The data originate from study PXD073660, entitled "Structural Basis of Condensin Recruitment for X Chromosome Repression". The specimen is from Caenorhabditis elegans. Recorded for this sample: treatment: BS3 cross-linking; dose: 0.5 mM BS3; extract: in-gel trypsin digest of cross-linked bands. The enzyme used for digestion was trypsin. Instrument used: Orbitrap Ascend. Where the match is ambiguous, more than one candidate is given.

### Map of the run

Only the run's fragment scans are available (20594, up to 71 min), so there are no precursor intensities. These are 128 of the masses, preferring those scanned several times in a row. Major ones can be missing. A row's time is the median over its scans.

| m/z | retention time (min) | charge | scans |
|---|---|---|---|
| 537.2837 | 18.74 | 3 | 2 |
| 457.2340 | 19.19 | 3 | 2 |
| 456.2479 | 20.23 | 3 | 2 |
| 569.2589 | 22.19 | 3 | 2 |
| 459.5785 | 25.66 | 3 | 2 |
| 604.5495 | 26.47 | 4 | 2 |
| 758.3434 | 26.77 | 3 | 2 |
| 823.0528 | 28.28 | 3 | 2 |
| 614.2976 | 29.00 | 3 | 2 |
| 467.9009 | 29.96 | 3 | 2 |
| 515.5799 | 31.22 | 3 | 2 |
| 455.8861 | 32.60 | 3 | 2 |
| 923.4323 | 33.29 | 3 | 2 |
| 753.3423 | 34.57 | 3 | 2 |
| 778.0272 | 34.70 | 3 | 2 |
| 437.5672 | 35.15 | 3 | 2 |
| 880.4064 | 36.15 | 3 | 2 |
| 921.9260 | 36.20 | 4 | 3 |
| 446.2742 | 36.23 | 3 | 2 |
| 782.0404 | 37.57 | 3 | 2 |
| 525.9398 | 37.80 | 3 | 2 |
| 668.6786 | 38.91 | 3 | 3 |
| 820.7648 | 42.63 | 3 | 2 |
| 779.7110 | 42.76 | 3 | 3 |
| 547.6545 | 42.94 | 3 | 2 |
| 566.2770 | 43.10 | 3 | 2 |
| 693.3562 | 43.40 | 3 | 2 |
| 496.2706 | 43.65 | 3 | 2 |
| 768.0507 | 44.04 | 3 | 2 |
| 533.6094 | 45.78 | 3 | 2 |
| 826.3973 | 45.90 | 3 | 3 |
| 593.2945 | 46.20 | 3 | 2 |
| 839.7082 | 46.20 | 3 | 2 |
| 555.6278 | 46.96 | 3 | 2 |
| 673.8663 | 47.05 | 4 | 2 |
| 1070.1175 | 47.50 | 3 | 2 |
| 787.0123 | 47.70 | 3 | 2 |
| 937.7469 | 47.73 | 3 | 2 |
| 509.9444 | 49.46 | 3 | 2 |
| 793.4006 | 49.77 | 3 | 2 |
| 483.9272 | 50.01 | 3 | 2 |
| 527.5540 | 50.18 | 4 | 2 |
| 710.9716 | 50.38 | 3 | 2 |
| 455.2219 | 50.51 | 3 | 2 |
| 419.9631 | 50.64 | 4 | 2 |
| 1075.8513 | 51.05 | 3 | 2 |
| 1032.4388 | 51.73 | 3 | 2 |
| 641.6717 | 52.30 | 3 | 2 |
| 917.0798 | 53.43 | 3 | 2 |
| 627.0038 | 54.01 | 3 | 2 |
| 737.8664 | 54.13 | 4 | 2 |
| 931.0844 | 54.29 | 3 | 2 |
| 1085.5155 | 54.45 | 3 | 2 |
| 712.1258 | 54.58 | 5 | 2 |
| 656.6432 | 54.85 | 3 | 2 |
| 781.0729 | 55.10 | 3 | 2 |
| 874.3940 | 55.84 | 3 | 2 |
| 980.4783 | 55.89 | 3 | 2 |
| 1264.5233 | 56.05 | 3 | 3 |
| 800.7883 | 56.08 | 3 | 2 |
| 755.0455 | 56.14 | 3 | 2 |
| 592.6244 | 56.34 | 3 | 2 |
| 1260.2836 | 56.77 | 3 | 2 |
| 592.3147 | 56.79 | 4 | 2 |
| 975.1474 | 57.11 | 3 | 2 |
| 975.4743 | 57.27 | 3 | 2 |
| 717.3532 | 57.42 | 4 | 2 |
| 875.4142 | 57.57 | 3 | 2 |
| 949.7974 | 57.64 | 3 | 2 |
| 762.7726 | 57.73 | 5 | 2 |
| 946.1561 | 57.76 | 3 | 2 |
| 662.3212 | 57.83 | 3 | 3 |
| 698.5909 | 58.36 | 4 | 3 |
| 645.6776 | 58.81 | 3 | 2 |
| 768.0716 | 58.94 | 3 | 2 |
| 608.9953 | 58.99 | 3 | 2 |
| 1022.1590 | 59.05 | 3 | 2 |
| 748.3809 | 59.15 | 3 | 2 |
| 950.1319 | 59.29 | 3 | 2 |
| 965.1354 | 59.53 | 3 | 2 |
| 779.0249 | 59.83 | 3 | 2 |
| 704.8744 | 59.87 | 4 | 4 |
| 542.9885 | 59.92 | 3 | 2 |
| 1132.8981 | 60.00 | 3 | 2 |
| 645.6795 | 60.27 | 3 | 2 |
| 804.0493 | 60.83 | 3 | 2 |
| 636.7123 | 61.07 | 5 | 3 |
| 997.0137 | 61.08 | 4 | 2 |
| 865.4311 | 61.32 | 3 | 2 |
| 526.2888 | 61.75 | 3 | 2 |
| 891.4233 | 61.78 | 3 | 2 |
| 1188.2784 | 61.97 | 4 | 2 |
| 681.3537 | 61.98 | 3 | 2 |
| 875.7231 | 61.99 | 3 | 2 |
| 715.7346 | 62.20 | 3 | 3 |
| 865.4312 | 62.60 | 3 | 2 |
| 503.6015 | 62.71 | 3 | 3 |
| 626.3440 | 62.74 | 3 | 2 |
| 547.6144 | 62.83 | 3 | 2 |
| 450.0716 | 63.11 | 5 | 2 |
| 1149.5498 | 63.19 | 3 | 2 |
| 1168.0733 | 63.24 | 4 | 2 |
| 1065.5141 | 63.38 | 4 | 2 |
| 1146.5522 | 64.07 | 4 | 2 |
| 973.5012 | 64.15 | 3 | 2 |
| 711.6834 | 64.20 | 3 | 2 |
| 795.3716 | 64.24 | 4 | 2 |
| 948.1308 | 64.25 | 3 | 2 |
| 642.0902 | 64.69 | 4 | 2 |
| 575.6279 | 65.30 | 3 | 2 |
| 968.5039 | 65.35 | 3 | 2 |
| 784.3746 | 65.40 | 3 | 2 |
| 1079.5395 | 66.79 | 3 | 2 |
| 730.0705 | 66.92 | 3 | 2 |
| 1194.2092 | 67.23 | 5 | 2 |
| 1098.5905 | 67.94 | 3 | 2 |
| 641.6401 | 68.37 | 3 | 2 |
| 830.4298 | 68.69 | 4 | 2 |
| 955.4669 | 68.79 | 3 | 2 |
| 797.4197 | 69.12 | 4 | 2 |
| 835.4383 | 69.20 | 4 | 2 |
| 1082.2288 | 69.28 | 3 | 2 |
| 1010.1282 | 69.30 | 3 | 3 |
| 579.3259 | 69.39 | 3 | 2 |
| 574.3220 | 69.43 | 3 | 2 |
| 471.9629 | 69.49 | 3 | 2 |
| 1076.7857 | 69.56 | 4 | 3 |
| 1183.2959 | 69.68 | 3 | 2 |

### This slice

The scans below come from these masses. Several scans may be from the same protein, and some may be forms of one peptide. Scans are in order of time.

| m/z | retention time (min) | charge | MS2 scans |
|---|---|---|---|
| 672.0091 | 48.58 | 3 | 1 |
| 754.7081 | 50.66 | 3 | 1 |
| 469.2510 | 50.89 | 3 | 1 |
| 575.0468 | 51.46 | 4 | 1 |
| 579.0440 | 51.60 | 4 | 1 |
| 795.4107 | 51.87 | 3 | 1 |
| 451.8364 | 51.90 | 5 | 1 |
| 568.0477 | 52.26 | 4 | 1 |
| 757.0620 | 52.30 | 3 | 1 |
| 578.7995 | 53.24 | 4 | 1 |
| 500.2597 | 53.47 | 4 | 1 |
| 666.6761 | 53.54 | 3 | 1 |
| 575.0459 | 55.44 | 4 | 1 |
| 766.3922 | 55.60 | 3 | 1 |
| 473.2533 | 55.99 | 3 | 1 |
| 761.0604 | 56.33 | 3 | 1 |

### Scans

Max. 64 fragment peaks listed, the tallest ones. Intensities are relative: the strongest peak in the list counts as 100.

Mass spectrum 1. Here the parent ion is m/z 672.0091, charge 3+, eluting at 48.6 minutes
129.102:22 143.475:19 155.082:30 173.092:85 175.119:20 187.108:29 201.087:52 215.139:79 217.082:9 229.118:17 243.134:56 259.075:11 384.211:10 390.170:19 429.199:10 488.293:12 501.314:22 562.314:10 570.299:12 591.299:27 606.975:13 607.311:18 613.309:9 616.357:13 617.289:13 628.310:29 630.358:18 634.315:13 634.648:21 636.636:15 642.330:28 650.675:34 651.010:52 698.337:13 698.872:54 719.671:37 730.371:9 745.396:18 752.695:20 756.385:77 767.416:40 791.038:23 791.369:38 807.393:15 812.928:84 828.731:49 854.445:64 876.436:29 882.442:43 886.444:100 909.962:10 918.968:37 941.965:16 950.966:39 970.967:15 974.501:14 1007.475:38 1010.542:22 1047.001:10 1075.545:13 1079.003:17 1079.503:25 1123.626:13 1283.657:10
Interpreted peaks:
y1: 175.119
y4: 501.314
y5: 630.358
y6: 767.416
y6 2+: 384.211
y7: 882.442
y8: 1010.542
y9: 1123.626
y9 2+: 562.314
y10: 1283.657
y10 2+: 642.330
y11 2+: 698.872
y12 2+: 756.385
y13 2+: 812.928
y14 2+: 886.444
y14 3+: 591.299
y15 2+: 950.966
y15 3+: 634.315
b2: 243.134
b3: 390.170
y14-CH4SO 2+: 854.445
y15-CH4SO 2+: 918.968
y15-H2O 2+: 941.965
a2: 215.139
parent-CH4SO 3+: 650.675
int(LD): 229.118
y15 3+ M+1: 634.648
parent-CH4SO 3+ M+1: 651.010
Best match: IEM(+15.99)LDLC(+57.02)LKDHEVNIR
How sure: 0.99

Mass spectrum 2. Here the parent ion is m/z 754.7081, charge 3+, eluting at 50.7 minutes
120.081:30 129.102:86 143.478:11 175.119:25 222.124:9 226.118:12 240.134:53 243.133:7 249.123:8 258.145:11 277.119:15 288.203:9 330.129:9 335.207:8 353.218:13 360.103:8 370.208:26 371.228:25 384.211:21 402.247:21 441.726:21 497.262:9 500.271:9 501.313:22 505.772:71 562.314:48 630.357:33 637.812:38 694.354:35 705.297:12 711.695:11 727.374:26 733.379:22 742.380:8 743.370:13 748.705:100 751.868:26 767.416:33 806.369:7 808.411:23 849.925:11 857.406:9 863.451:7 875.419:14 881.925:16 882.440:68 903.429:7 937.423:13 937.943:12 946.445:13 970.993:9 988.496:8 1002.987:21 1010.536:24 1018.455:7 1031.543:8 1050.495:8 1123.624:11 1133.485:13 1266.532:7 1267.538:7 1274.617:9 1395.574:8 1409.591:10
Compared with scan 1, this peptide measures about 248.10 Da heavier. Recurring here: scan 1's y4, y5, y6, y6 2+, y7, y8, y9 and y9 2+.
Interpreted peaks:
y1: 175.119
y2: 288.203
y3: 402.247
y4: 501.313
y5: 630.357
y6: 767.416
y6 2+: 384.211
y7: 882.440
y7 2+: 441.726
y8: 1010.536
y8 2+: 505.772
y9: 1123.624
y9 2+: 562.314
y10: 1274.617
y10 2+: 637.812
y11 2+: 694.354
y12 2+: 751.868
y13 2+: 808.411
y14 2+: 881.925
y15 2+: 946.445
y16 2+: 1002.987
y17 3+: 711.695
b2: 258.145
b3: 371.228
b4: 500.271
b7: 875.419
b8: 988.496
y8-NH3 2+: 497.262
y14-CH4SO 2+: 849.925
y15-NH3 2+: 937.943
y16-CH4SO 2+: 970.993
b2-H2O: 240.134
b3-H2O: 353.218
b6-H2O: 742.380
b6-NH3: 743.370
b7-H2O: 857.406
parent-CH4SO 3+: 733.379
parent-H2O 3+: 748.705
int(IE): 243.133
Best match: EKIEM(+15.99)LDLC(+47.98)LKDHEVNIR
How sure: 0.90

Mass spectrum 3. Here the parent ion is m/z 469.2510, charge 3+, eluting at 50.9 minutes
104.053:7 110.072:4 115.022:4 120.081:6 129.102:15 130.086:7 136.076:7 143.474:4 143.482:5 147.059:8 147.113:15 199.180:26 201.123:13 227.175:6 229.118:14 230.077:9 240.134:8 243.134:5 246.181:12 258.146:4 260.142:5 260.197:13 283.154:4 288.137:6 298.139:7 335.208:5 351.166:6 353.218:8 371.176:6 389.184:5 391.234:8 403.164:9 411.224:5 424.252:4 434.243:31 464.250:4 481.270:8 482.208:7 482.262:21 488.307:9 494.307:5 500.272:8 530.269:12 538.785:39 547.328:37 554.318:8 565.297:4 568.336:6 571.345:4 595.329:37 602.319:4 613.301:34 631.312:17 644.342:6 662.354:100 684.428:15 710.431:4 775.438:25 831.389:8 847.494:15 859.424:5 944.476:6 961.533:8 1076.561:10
Interpreted peaks:
y1: 147.113
y2: 260.197
y3: 434.243
y4: 547.328
y5: 662.354
y6: 775.438
b2: 258.146
b4: 500.272
b5: 631.312
b7: 859.424
y1-H2O: 129.102
y1-NH3: 130.086
y5-H2O: 644.342
b2-H2O: 240.134
b3-H2O: 353.218
b4-H2O: 482.262
b5-H2O: 613.301
int(LD-CO): 201.123
int(LD): 229.118
int(IE): 243.134
int(LC(+71.04)-CO): 260.142
int(LC(+71.04)): 288.137
int(DLC(+71.04)): 403.164
imm M: 104.053
Best match: EKIEMLDLC(+71.04)LK
How sure: 0.90

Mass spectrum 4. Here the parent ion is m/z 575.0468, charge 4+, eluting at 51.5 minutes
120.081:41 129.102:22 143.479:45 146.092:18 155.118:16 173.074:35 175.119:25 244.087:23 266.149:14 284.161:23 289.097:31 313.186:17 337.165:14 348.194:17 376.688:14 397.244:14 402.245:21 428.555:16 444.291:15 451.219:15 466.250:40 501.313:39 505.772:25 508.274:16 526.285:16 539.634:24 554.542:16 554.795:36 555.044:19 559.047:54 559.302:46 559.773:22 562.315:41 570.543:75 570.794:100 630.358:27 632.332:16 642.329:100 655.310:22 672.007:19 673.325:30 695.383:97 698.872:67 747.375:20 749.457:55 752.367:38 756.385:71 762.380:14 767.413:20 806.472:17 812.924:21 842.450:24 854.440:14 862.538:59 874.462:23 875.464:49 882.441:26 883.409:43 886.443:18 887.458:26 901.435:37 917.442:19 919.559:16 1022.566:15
Relative to scan 2, the neutral mass is about 35.06 Da heavier. Shared peaks include scan 2's y1, y3, y4, y5, y6, y7, y8 2+ and y9 2+.
Interpreted peaks:
y1: 175.119
y3: 402.245
y4: 501.313
y5: 630.358
y6: 767.413
y7: 882.441
y8 2+: 505.772
y9 2+: 562.315
y10 2+: 642.329
y10 3+: 428.555
y11 2+: 698.872
y11 3+: 466.250
y12 2+: 756.385
y13 2+: 812.924
y14 2+: 886.443
y16 3+: 672.007
b2: 284.161
b3: 397.244
b4: 526.285
b5: 673.325
b5 2+: 337.165
b7: 901.435
b7 2+: 451.219
y12-H2O 2+: 747.375
y14-CH4SO 2+: 854.440
b2-H2O: 266.149
b4-H2O: 508.274
b5-H2O: 655.310
parent-CH4SO 4+: 559.047
parent-H2O 4+: 570.543
parent-NH3 4+: 570.794
parent-CH4SO 4+ M+1: 559.302
Best match: (+26.02)-EKIEM(+15.99)LDLC(+57.02)LKDHEVNIR
How sure: 0.75
Competing matches: anything else 0.25

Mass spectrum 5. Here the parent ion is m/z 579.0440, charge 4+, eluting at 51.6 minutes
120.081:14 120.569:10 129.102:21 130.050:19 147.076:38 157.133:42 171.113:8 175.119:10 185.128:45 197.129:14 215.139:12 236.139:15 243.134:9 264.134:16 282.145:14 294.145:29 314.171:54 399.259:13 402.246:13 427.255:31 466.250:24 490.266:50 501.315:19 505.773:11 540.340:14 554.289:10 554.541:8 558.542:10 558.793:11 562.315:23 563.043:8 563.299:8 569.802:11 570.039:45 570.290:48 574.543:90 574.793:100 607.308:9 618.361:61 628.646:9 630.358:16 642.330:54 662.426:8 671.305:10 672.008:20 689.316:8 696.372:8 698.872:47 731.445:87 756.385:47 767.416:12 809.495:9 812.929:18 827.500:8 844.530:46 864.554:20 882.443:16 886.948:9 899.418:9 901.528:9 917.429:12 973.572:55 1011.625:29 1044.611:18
Against scan 2, the neutral mass is about 51.04 Da heavier. Recurring here: that scan's y1, y3, y4, y5, y6, y7, y8 2+ and y9 2+.
Interpreted peaks:
y1: 175.119
y3: 402.246
y4: 501.315
y5: 630.358
y6: 767.416
y7: 882.443
y8 2+: 505.773
y9 2+: 562.315
y10 2+: 642.330
y11 2+: 698.872
y11 3+: 466.250
y12 2+: 756.385
y13 2+: 812.929
y16 3+: 672.008
b5: 689.316
b7: 917.429
b2-H2O: 282.145
b5-H2O: 671.305
b7-H2O: 899.418
parent-CH4SO 4+: 563.043
parent-H2O 4+: 574.543
parent-NH3 4+: 574.793
parent-CH4SO 4+ M+1: 563.299
Best match: (+42.01)-EKIEM(+15.99)LDLC(+57.02)LKDHEVNIR
How sure: 0.55
Competing matches: EK(+42.01)IEM(+15.99)LDLC(+57.02)LKDHEVNIR 0.30
Positional isomers that this scan does not fully resolve.

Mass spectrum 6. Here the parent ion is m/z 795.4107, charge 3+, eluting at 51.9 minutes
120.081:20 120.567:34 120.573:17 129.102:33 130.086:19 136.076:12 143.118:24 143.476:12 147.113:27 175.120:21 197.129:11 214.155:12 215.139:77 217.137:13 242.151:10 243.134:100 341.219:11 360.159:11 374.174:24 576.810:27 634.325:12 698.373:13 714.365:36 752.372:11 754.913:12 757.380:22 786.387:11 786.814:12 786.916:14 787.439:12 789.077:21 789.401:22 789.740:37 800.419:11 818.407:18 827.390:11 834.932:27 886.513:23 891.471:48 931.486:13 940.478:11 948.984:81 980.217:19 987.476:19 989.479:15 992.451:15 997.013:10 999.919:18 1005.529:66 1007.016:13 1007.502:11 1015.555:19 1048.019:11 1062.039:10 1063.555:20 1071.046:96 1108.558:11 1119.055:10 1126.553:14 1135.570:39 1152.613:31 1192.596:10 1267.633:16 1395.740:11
Interpreted peaks:
y1: 147.113
y7: 787.439
y8: 886.513
y9: 1015.555
y10: 1152.613
y10 2+: 576.810
y11: 1267.633
y11 2+: 634.325
y12: 1395.740
y12 2+: 698.373
y13 2+: 754.913
y14 2+: 834.932
y15 2+: 891.471
y16 2+: 948.984
y17 2+: 1005.529
y18 2+: 1071.046
y18 3+: 714.365
y19 2+: 1135.570
y19 3+: 757.380
b2: 243.134
b3: 374.174
b17 2+: 1048.019
b19 2+: 1119.055
y1-H2O: 129.102
y1-NH3: 130.086
y16-NH3 2+: 940.478
y17-NH3 2+: 997.013
y18-H2O 2+: 1062.039
y19-H2O 2+: 1126.553
a2: 215.139
parent-H2O 3+: 789.077
parent-NH3 3+: 789.401
int(MLD): 360.159
parent-NH3 3+ M+1: 789.740
Best match: IEMLDLC(+57.02)LKDHEVNIRDAAK selected as M+1
How sure: 0.99

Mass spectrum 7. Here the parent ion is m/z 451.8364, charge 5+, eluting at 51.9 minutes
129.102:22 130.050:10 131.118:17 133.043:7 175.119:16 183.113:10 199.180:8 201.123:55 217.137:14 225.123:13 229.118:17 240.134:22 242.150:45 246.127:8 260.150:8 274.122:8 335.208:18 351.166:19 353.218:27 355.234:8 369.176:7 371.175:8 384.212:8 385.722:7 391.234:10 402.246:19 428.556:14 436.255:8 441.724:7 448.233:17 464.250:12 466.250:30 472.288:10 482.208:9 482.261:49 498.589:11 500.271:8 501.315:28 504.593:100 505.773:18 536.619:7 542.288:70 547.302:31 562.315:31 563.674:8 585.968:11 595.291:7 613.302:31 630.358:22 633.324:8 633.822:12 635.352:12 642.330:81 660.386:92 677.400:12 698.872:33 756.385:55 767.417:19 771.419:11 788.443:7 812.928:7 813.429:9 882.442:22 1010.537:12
Compared with scan 2, this peptide measures about 6.96 Da lighter. The peaks in common include scan 2's y5, y6, y6 2+, y7, y7 2+, y8, y8 2+ and y9 2+.
Interpreted peaks:
y1: 175.119
y3: 402.246
y4: 501.315
y5: 630.358
y6: 767.417
y6 2+: 384.212
y7: 882.442
y7 2+: 441.724
y8: 1010.537
y8 2+: 505.773
y9 2+: 562.315
y10 2+: 642.330
y10 3+: 428.556
y11 2+: 698.872
y11 3+: 466.250
y12 2+: 756.385
y12 3+: 504.593
y13 2+: 812.928
y13 3+: 542.288
y14 3+: 585.968
b4: 500.271
y10-H2O 2+: 633.324
y10-NH3 2+: 633.822
b2-H2O: 240.134
b3-H2O: 353.218
b4-H2O: 482.261
b5-H2O: 613.302
parent-H2O 5+: 448.233
int(LD-CO): 201.123
int(LD): 229.118
int(LC(+57.02)-CO): 246.127
int(LC(+57.02)): 274.122
imm C(cam): 133.043
y13 2+ M+1: 813.429
Best match: EKIEMLDLC(+57.02)LKDHEVNIR
How sure: 0.99

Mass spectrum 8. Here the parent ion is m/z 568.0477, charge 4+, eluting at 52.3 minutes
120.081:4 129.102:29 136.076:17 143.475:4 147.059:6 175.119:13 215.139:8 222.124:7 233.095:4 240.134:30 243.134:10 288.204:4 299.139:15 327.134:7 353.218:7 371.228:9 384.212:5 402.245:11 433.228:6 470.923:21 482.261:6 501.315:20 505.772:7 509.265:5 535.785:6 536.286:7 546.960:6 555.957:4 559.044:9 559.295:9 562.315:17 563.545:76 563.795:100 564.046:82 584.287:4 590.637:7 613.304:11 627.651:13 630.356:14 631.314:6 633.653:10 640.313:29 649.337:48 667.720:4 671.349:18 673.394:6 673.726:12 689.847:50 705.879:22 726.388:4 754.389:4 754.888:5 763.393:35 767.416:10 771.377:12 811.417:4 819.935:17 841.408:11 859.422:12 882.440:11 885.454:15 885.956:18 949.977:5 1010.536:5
Against scan 7, this peptide measures about 14.02 Da heavier. Shared peaks include scan 7's y4, y5, y6, y6 2+, y7, y8, y8 2+ and y9 2+. Shifted by that mass, divided by the ion's charge: scan 7's y10 2+ to 649.337, y10 3+ to 433.228, y11 2+ to 705.879, y11 3+ to 470.923, y12 2+ to 763.393.
Interpreted peaks:
y1: 175.119
y2: 288.204
y3: 402.245
y4: 501.315
y5: 630.356
y6: 767.416
y6 2+: 384.212
y7: 882.440
y8: 1010.536
y8 2+: 505.772
y9 2+: 562.315
y10 2+: 649.337
y10 3+: 433.228
y11 2+: 705.879
y11 3+: 470.923
y12 2+: 763.393
y12 3+: 509.265
y13 2+: 819.935
y13 3+: 546.960
y14 2+: 885.454
y14 3+: 590.637
y15 2+: 949.977
y15 3+: 633.653
y16 3+: 671.349
y17 4+: 535.785
b3: 371.228
b5: 631.314
b7: 859.422
y12-H2O 2+: 754.389
b2-H2O: 240.134
b3-H2O: 353.218
b4-H2O: 482.261
b5-H2O: 613.304
b6-H2O: 726.388
b7-H2O: 841.408
parent-H2O 4+: 563.545
parent-NH3 4+: 563.795
int(IE-CO): 215.139
int(IE): 243.134
parent-NH3 4+ M+1: 564.046
y12-H2O 2+ M+1: 754.888
y14 2+ M+1: 885.956
Best match: EKIEMLDLC(+71.04)LKDHEVNIR
How sure: 0.90

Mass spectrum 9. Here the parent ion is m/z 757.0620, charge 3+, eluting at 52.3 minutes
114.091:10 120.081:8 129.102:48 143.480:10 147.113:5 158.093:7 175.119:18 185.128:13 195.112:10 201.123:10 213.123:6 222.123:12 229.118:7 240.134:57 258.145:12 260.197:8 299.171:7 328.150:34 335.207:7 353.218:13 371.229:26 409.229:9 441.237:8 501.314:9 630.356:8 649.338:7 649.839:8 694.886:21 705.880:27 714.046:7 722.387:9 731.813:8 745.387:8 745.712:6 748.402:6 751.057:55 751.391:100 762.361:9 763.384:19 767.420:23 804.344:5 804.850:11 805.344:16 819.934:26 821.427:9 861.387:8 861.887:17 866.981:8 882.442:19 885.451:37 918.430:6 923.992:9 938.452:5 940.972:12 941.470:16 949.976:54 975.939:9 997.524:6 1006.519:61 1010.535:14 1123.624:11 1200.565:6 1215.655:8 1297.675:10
The same neutral mass as scan 8, at another charge and at about the same time. Recurring here: scan 8's y6, y7, y8, y10 2+, y11 2+, y13 2+, y14 2+ and y15 2+.
Interpreted peaks:
y1: 175.119
y4: 501.314
y5: 630.356
y6: 767.420
y7: 882.442
y8: 1010.535
y9: 1123.624
y10: 1297.675
y10 2+: 649.338
y11 2+: 705.880
y13 2+: 819.934
y14 2+: 885.451
y15 2+: 949.976
y16 2+: 1006.519
y17 3+: 714.046
b2: 258.145
b3: 371.229
y1-NH3: 158.093
y15-H2O 2+: 940.972
y15-NH3 2+: 941.470
b2-H2O: 240.134
b3-H2O: 353.218
parent-H2O 3+: 751.057
parent-NH3 3+: 751.391
int(LD-CO): 201.123
int(LD): 229.118
y10 2+ M+1: 649.839
Best match: EKIEMLDLC(+71.04)LKDHEVNIR
How sure: 0.90

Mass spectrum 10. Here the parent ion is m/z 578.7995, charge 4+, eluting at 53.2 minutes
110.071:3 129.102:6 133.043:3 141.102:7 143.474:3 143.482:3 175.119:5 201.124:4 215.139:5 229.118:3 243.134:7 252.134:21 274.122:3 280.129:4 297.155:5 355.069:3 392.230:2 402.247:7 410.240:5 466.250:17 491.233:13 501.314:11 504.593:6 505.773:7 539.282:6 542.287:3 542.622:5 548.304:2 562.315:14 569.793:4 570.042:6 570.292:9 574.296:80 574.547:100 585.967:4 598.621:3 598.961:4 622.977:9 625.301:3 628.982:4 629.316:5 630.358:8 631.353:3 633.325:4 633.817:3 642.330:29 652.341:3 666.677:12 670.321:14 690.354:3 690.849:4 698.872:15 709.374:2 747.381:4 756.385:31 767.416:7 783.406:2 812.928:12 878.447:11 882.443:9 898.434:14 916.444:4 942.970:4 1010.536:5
Against scan 7, the neutral mass is about 57.02 Da heavier. Shared peaks include that scan's y10 2+, y11 2+, y11 3+, y12 2+, y12 3+, y13 2+, y13 3+ and y14 3+.
Interpreted peaks:
y1: 175.119
y3: 402.247
y4: 501.314
y5: 630.358
y6: 767.416
y7: 882.443
y8: 1010.536
y8 2+: 505.773
y9 2+: 562.315
y10 2+: 642.330
y11 2+: 698.872
y11 3+: 466.250
y12 2+: 756.385
y12 3+: 504.593
y13 2+: 812.928
y13 3+: 542.287
y14 2+: 878.447
y14 3+: 585.967
y15 2+: 942.970
y15 3+: 628.982
y16 3+: 666.677
b7: 916.444
y10-H2O 2+: 633.325
y10-NH3 2+: 633.817
y11-NH3 2+: 690.354
y12-H2O 2+: 747.381
b2-H2O: 297.155
b3-H2O: 410.240
b4-H2O: 539.282
b5-H2O: 670.321
b6-H2O: 783.406
b7-H2O: 898.434
parent-H2O 4+: 574.296
parent-NH3 4+: 574.547
int(LD-CO): 201.124
int(IE-CO): 215.139
int(LD): 229.118
int(IE): 243.134
int(LC(+57.02)): 274.122
imm H: 110.071
imm C(cam): 133.043
y13 3+ M+1: 542.622
y15 3+ M+1: 629.316
y11-NH3 2+ M+1: 690.849
Best match: EK(+57.02)IEMLDLC(+57.02)LKDHEVNIR
How sure: 0.55
Competing matches: E(+57.02)KIEMLDLC(+57.02)LKDHEVNIR 0.20; (+57.02)-EKIEMLDLC(+57.02)LKDHEVNIR 0.15
Positional isomers that this scan does not fully resolve.

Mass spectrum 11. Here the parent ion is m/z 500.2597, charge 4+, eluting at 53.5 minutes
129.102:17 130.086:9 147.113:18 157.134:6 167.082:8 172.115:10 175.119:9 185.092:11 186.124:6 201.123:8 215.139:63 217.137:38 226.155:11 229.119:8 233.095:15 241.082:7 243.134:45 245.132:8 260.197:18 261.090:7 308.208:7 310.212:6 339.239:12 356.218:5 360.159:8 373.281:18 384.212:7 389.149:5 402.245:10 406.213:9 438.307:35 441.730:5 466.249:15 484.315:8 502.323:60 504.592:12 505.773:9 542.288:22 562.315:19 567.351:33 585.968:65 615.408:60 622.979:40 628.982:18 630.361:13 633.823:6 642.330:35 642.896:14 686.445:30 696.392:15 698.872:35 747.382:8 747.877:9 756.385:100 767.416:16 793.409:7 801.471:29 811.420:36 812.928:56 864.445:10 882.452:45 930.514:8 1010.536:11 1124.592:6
Compared with scan 1, the neutral mass is about 16.00 Da lighter. The peaks in common include that scan's y6, y6 2+, y8, y9 2+, y10 2+, y11 2+, y12 2+ and y13 2+. Shifted by that mass, divided by the ion's charge: that scan's y14 3+ to 585.968, y15 3+ to 628.982.
Interpreted peaks:
y1: 175.119
y3: 402.245
y5: 630.361
y6: 767.416
y6 2+: 384.212
y7 2+: 441.730
y8: 1010.536
y8 2+: 505.773
y9 2+: 562.315
y10 2+: 642.330
y11 2+: 698.872
y11 3+: 466.249
y12 2+: 756.385
y12 3+: 504.592
y13 2+: 812.928
y13 3+: 542.288
y14 3+: 585.968
y15 3+: 628.982
b2: 243.134
y10-NH3 2+: 633.823
y12-H2O 2+: 747.382
y12-NH3 2+: 747.877
a2: 215.139
int(LD-CO): 201.123
int(ML-CO): 217.137
int(LD): 229.119
int(EM-CO): 233.095
int(ML): 245.132
int(EM): 261.090
int(MLD): 360.159
int(DLC(+57.02)): 389.149
Best match: IEMLDLC(+57.02)LKDHEVNIR
How sure: 0.99

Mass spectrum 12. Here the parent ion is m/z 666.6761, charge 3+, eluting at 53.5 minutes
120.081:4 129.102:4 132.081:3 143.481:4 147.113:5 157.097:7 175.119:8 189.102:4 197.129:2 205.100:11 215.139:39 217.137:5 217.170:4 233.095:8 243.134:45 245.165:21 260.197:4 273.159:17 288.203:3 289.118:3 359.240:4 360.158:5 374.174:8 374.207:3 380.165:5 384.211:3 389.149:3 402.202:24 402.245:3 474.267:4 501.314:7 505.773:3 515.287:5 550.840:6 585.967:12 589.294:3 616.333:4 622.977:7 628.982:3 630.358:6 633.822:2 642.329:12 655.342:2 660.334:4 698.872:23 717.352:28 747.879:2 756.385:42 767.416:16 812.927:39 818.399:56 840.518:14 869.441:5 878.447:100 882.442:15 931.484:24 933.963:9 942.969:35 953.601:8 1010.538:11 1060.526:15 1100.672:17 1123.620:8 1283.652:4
The same neutral mass as scan 11, at another charge and at about the same time. The peaks in common include that scan's y8, y8 2+, y10 2+, y11 2+, y12 2+, y13 2+, y14 3+ and y15 3+.
Interpreted peaks:
y1: 175.119
y2: 288.203
y3: 402.245
y4: 501.314
y5: 630.358
y6: 767.416
y6 2+: 384.211
y7: 882.442
y8: 1010.538
y8 2+: 505.773
y9: 1123.620
y10: 1283.652
y10 2+: 642.329
y11 2+: 698.872
y12 2+: 756.385
y13 2+: 812.927
y14 2+: 878.447
y14 3+: 585.967
y15 2+: 942.969
y15 3+: 628.982
b2: 243.134
b3: 374.174
y10-NH3 2+: 633.822
y12-NH3 2+: 747.879
y14-H2O 2+: 869.441
y15-H2O 2+: 933.963
a2: 215.139
int(MLD): 360.158
int(DLC(+57.02)): 389.149
Best match: IEMLDLC(+57.02)LKDHEVNIR
How sure: 0.99

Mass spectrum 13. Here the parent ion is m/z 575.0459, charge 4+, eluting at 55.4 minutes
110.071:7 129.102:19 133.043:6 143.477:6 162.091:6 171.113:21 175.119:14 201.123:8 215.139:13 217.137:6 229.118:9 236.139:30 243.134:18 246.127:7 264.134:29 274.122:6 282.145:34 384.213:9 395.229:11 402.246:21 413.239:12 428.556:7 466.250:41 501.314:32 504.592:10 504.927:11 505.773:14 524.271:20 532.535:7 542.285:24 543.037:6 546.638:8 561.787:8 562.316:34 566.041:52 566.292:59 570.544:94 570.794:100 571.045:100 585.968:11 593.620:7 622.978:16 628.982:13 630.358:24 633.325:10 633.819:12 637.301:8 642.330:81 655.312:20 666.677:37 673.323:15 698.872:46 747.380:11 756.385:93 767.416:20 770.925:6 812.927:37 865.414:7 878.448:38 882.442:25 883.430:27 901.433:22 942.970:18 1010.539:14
Compared with scan 7, the neutral mass is about 42.01 Da heavier. Recurring here: scan 7's y10 2+, y10 3+, y11 2+, y11 3+, y12 2+, y12 3+, y13 2+ and y14 3+. Shifted by that mass: that scan's b4 to 542.285.
Interpreted peaks:
y1: 175.119
y3: 402.246
y4: 501.314
y5: 630.358
y6: 767.416
y6 2+: 384.213
y7: 882.442
y8: 1010.539
y8 2+: 505.773
y9 2+: 562.316
y10 2+: 642.330
y10 3+: 428.556
y11 2+: 698.872
y11 3+: 466.250
y12 2+: 756.385
y12 3+: 504.592
y13 2+: 812.927
y14 2+: 878.448
y14 3+: 585.968
y15 2+: 942.970
y15 3+: 628.982
y16 3+: 666.677
b3: 413.239
b4: 542.285
b5: 673.323
b7: 901.433
y7-NH3: 865.414
y10-H2O 2+: 633.325
y10-NH3 2+: 633.819
y12-H2O 2+: 747.380
b2-H2O: 282.145
b3-H2O: 395.229
b4-H2O: 524.271
b5-H2O: 655.312
b7-H2O: 883.430
parent-H2O 4+: 570.544
parent-NH3 4+: 570.794
int(LD-CO): 201.123
int(IE-CO): 215.139
int(LD): 229.118
int(IE): 243.134
int(LC(+57.02)-CO): 246.127
int(LC(+57.02)): 274.122
imm H: 110.071
imm C(cam): 133.043
y12 3+ M+1: 504.927
parent-NH3 4+ M+1: 571.045
Best match: (+42.01)-EKIEMLDLC(+57.02)LKDHEVNIR
How sure: 0.70
Competing matches: anything else 0.30

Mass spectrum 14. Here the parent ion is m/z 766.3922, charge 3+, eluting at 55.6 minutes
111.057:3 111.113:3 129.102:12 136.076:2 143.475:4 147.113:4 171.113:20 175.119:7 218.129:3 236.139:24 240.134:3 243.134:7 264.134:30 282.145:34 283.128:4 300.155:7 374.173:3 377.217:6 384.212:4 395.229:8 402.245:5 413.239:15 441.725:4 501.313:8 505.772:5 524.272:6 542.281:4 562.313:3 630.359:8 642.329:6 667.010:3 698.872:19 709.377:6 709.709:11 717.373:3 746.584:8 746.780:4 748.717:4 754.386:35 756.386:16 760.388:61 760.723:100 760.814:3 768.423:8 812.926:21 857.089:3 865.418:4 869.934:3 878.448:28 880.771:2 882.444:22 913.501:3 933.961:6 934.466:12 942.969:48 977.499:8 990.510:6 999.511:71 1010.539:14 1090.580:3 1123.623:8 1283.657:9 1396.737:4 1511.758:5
Against scan 7, the neutral mass is about 42.01 Da heavier. The peaks in common include that scan's y7 2+, y8, y8 2+, y9 2+, y10 2+, y11 2+, y12 2+ and y13 2+. Shifted by that mass: scan 7's b4 to 542.281.
Interpreted peaks:
y1: 175.119
y3: 402.245
y4: 501.313
y5: 630.359
y6 2+: 384.212
y7: 882.444
y7 2+: 441.725
y8: 1010.539
y8 2+: 505.772
y9: 1123.623
y9 2+: 562.313
y10: 1283.657
y10 2+: 642.329
y11: 1396.737
y11 2+: 698.872
y12: 1511.758
y12 2+: 756.386
y13 2+: 812.926
y14 2+: 878.448
y15 2+: 942.969
y16 2+: 999.511
b2: 300.155
b3: 413.239
b4: 542.281
y7-NH3: 865.418
y14-NH3 2+: 869.934
y15-H2O 2+: 933.961
y16-H2O 2+: 990.510
b2-H2O: 282.145
b2-NH3: 283.128
b3-H2O: 395.229
b4-H2O: 524.272
parent-H2O 3+: 760.388
parent-NH3 3+: 760.723
int(IE): 243.134
int(IEM): 374.173
y15-H2O 2+ M+1: 934.466
Best match: EK(+42.01)IEMLDLC(+57.02)LKDHEVNIR
How sure: 0.55
Competing matches: (+42.01)-EKIEMLDLC(+57.02)LKDHEVNIR 0.35
Positional isomers that this scan does not fully resolve.

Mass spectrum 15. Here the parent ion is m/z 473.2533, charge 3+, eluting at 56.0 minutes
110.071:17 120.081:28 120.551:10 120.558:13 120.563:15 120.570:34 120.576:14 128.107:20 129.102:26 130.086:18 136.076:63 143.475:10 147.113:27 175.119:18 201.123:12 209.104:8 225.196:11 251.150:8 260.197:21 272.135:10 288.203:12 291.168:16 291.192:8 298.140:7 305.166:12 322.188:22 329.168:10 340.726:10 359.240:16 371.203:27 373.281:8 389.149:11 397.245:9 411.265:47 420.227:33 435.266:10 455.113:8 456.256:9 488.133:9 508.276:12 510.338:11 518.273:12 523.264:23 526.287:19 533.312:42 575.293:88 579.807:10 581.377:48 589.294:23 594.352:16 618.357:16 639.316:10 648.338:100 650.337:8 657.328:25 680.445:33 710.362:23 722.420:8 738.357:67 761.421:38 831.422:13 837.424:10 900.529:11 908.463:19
Interpreted peaks:
y1: 147.113
y2: 260.197
y3: 420.227
y4: 533.312
y5: 648.338
y6: 761.421
b3: 397.245
b4: 526.287
b5: 657.328
b5 2+: 329.168
y1-H2O: 129.102
y1-NH3: 130.086
b4-H2O: 508.276
b5-H2O: 639.316
int(DLC(+57.02)): 389.149
Best match: (+26.02)-EKIEMLDLC(+57.02)LK
How sure: 0.80
Competing matches: anything else 0.20

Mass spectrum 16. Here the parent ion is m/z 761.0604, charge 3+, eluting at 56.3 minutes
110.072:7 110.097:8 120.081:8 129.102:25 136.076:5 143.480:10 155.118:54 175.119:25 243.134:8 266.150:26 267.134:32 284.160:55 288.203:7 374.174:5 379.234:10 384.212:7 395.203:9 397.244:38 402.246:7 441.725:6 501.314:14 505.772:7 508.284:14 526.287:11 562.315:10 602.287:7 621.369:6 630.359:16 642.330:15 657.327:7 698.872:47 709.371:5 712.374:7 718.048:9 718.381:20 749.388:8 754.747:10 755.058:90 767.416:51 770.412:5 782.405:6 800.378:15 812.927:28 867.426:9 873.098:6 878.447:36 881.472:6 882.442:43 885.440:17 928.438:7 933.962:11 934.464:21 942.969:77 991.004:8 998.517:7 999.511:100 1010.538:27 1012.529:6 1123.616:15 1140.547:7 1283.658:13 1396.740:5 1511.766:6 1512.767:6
Relative to scan 7, the neutral mass is about 26.01 Da heavier. Recurring here: scan 7's y7, y7 2+, y8, y8 2+, y9 2+, y10 2+, y11 2+ and y13 2+. Shifted by that mass: that scan's b4 to 526.287.
Interpreted peaks:
y1: 175.119
y2: 288.203
y3: 402.246
y4: 501.314
y5: 630.359
y6: 767.416
y6 2+: 384.212
y7: 882.442
y7 2+: 441.725
y8: 1010.538
y8 2+: 505.772
y9: 1123.616
y9 2+: 562.315
y10: 1283.658
y10 2+: 642.330
y11: 1396.740
y11 2+: 698.872
y12: 1511.766
y13 2+: 812.927
y14 2+: 878.447
y15 2+: 942.969
y16 2+: 999.511
y17 3+: 709.371
b2: 284.160
b3: 397.244
b4: 526.287
b5: 657.327
b6: 770.412
b7: 885.440
b8: 998.517
y15-H2O 2+: 933.962
y15-NH3 2+: 934.464
y16-NH3 2+: 991.004
b2-H2O: 266.150
b2-NH3: 267.134
b3-H2O: 379.234
b7-H2O: 867.426
b9-H2O: 1140.547
parent-H2O 3+: 755.058
int(IE): 243.134
int(IEM): 374.174
imm H: 110.072
y12 M+1: 1512.767
Best match: (+26.02)-EKIEMLDLC(+57.02)LKDHEVNIR
How sure: 0.90

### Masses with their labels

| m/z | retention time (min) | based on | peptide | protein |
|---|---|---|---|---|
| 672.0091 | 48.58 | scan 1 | IEM(+15.99)LDLC(+57.02)LKDHEVNIR | capg-1 |
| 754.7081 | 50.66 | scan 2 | EKIEM(+15.99)LDLC(+47.98)LKDHEVNIR | capg-1 |
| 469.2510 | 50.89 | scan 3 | EKIEMLDLC(+71.04)LK | capg-1 |
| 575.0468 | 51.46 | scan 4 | (+26.02)-EKIEM(+15.99)LDLC(+57.02)LKDHEVNIR (uncertain) | capg-1, if the peptide is right |
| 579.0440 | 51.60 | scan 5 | (+42.01)-EKIEM(+15.99)LDLC(+57.02)LKDHEVNIR (site uncertain) | capg-1 |
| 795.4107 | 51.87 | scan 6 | IEMLDLC(+57.02)LKDHEVNIRDAAK selected as M+1 | capg-1 |
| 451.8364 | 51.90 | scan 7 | EKIEMLDLC(+57.02)LKDHEVNIR | capg-1 |
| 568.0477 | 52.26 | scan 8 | EKIEMLDLC(+71.04)LKDHEVNIR | capg-1 |
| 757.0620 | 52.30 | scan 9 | EKIEMLDLC(+71.04)LKDHEVNIR | capg-1 |
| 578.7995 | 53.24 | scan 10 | EK(+57.02)IEMLDLC(+57.02)LKDHEVNIR (site uncertain) | capg-1 |
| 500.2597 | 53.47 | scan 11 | IEMLDLC(+57.02)LKDHEVNIR | capg-1 |
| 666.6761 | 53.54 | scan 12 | IEMLDLC(+57.02)LKDHEVNIR | capg-1 |
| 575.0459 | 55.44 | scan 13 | (+42.01)-EKIEMLDLC(+57.02)LKDHEVNIR (uncertain) | capg-1, if the peptide is right |
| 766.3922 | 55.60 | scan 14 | EK(+42.01)IEMLDLC(+57.02)LKDHEVNIR (site uncertain) | capg-1 |
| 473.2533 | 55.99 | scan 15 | (+26.02)-EKIEMLDLC(+57.02)LK (uncertain) | capg-1, if the peptide is right |
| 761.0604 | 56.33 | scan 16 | (+26.02)-EKIEMLDLC(+57.02)LKDHEVNIR | capg-1 |

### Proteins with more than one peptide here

- Scans 1, 2, 3, 5, 6, 7, 8, 9, 10, 11, 12, 14 and 16: 4 peptides of Condensin complex subunit capg-1 (capg-1, G5EFJ4). These scans cover residues 339-360 of its 1153 residues. Scans 4, 13 and 15 may belong here too.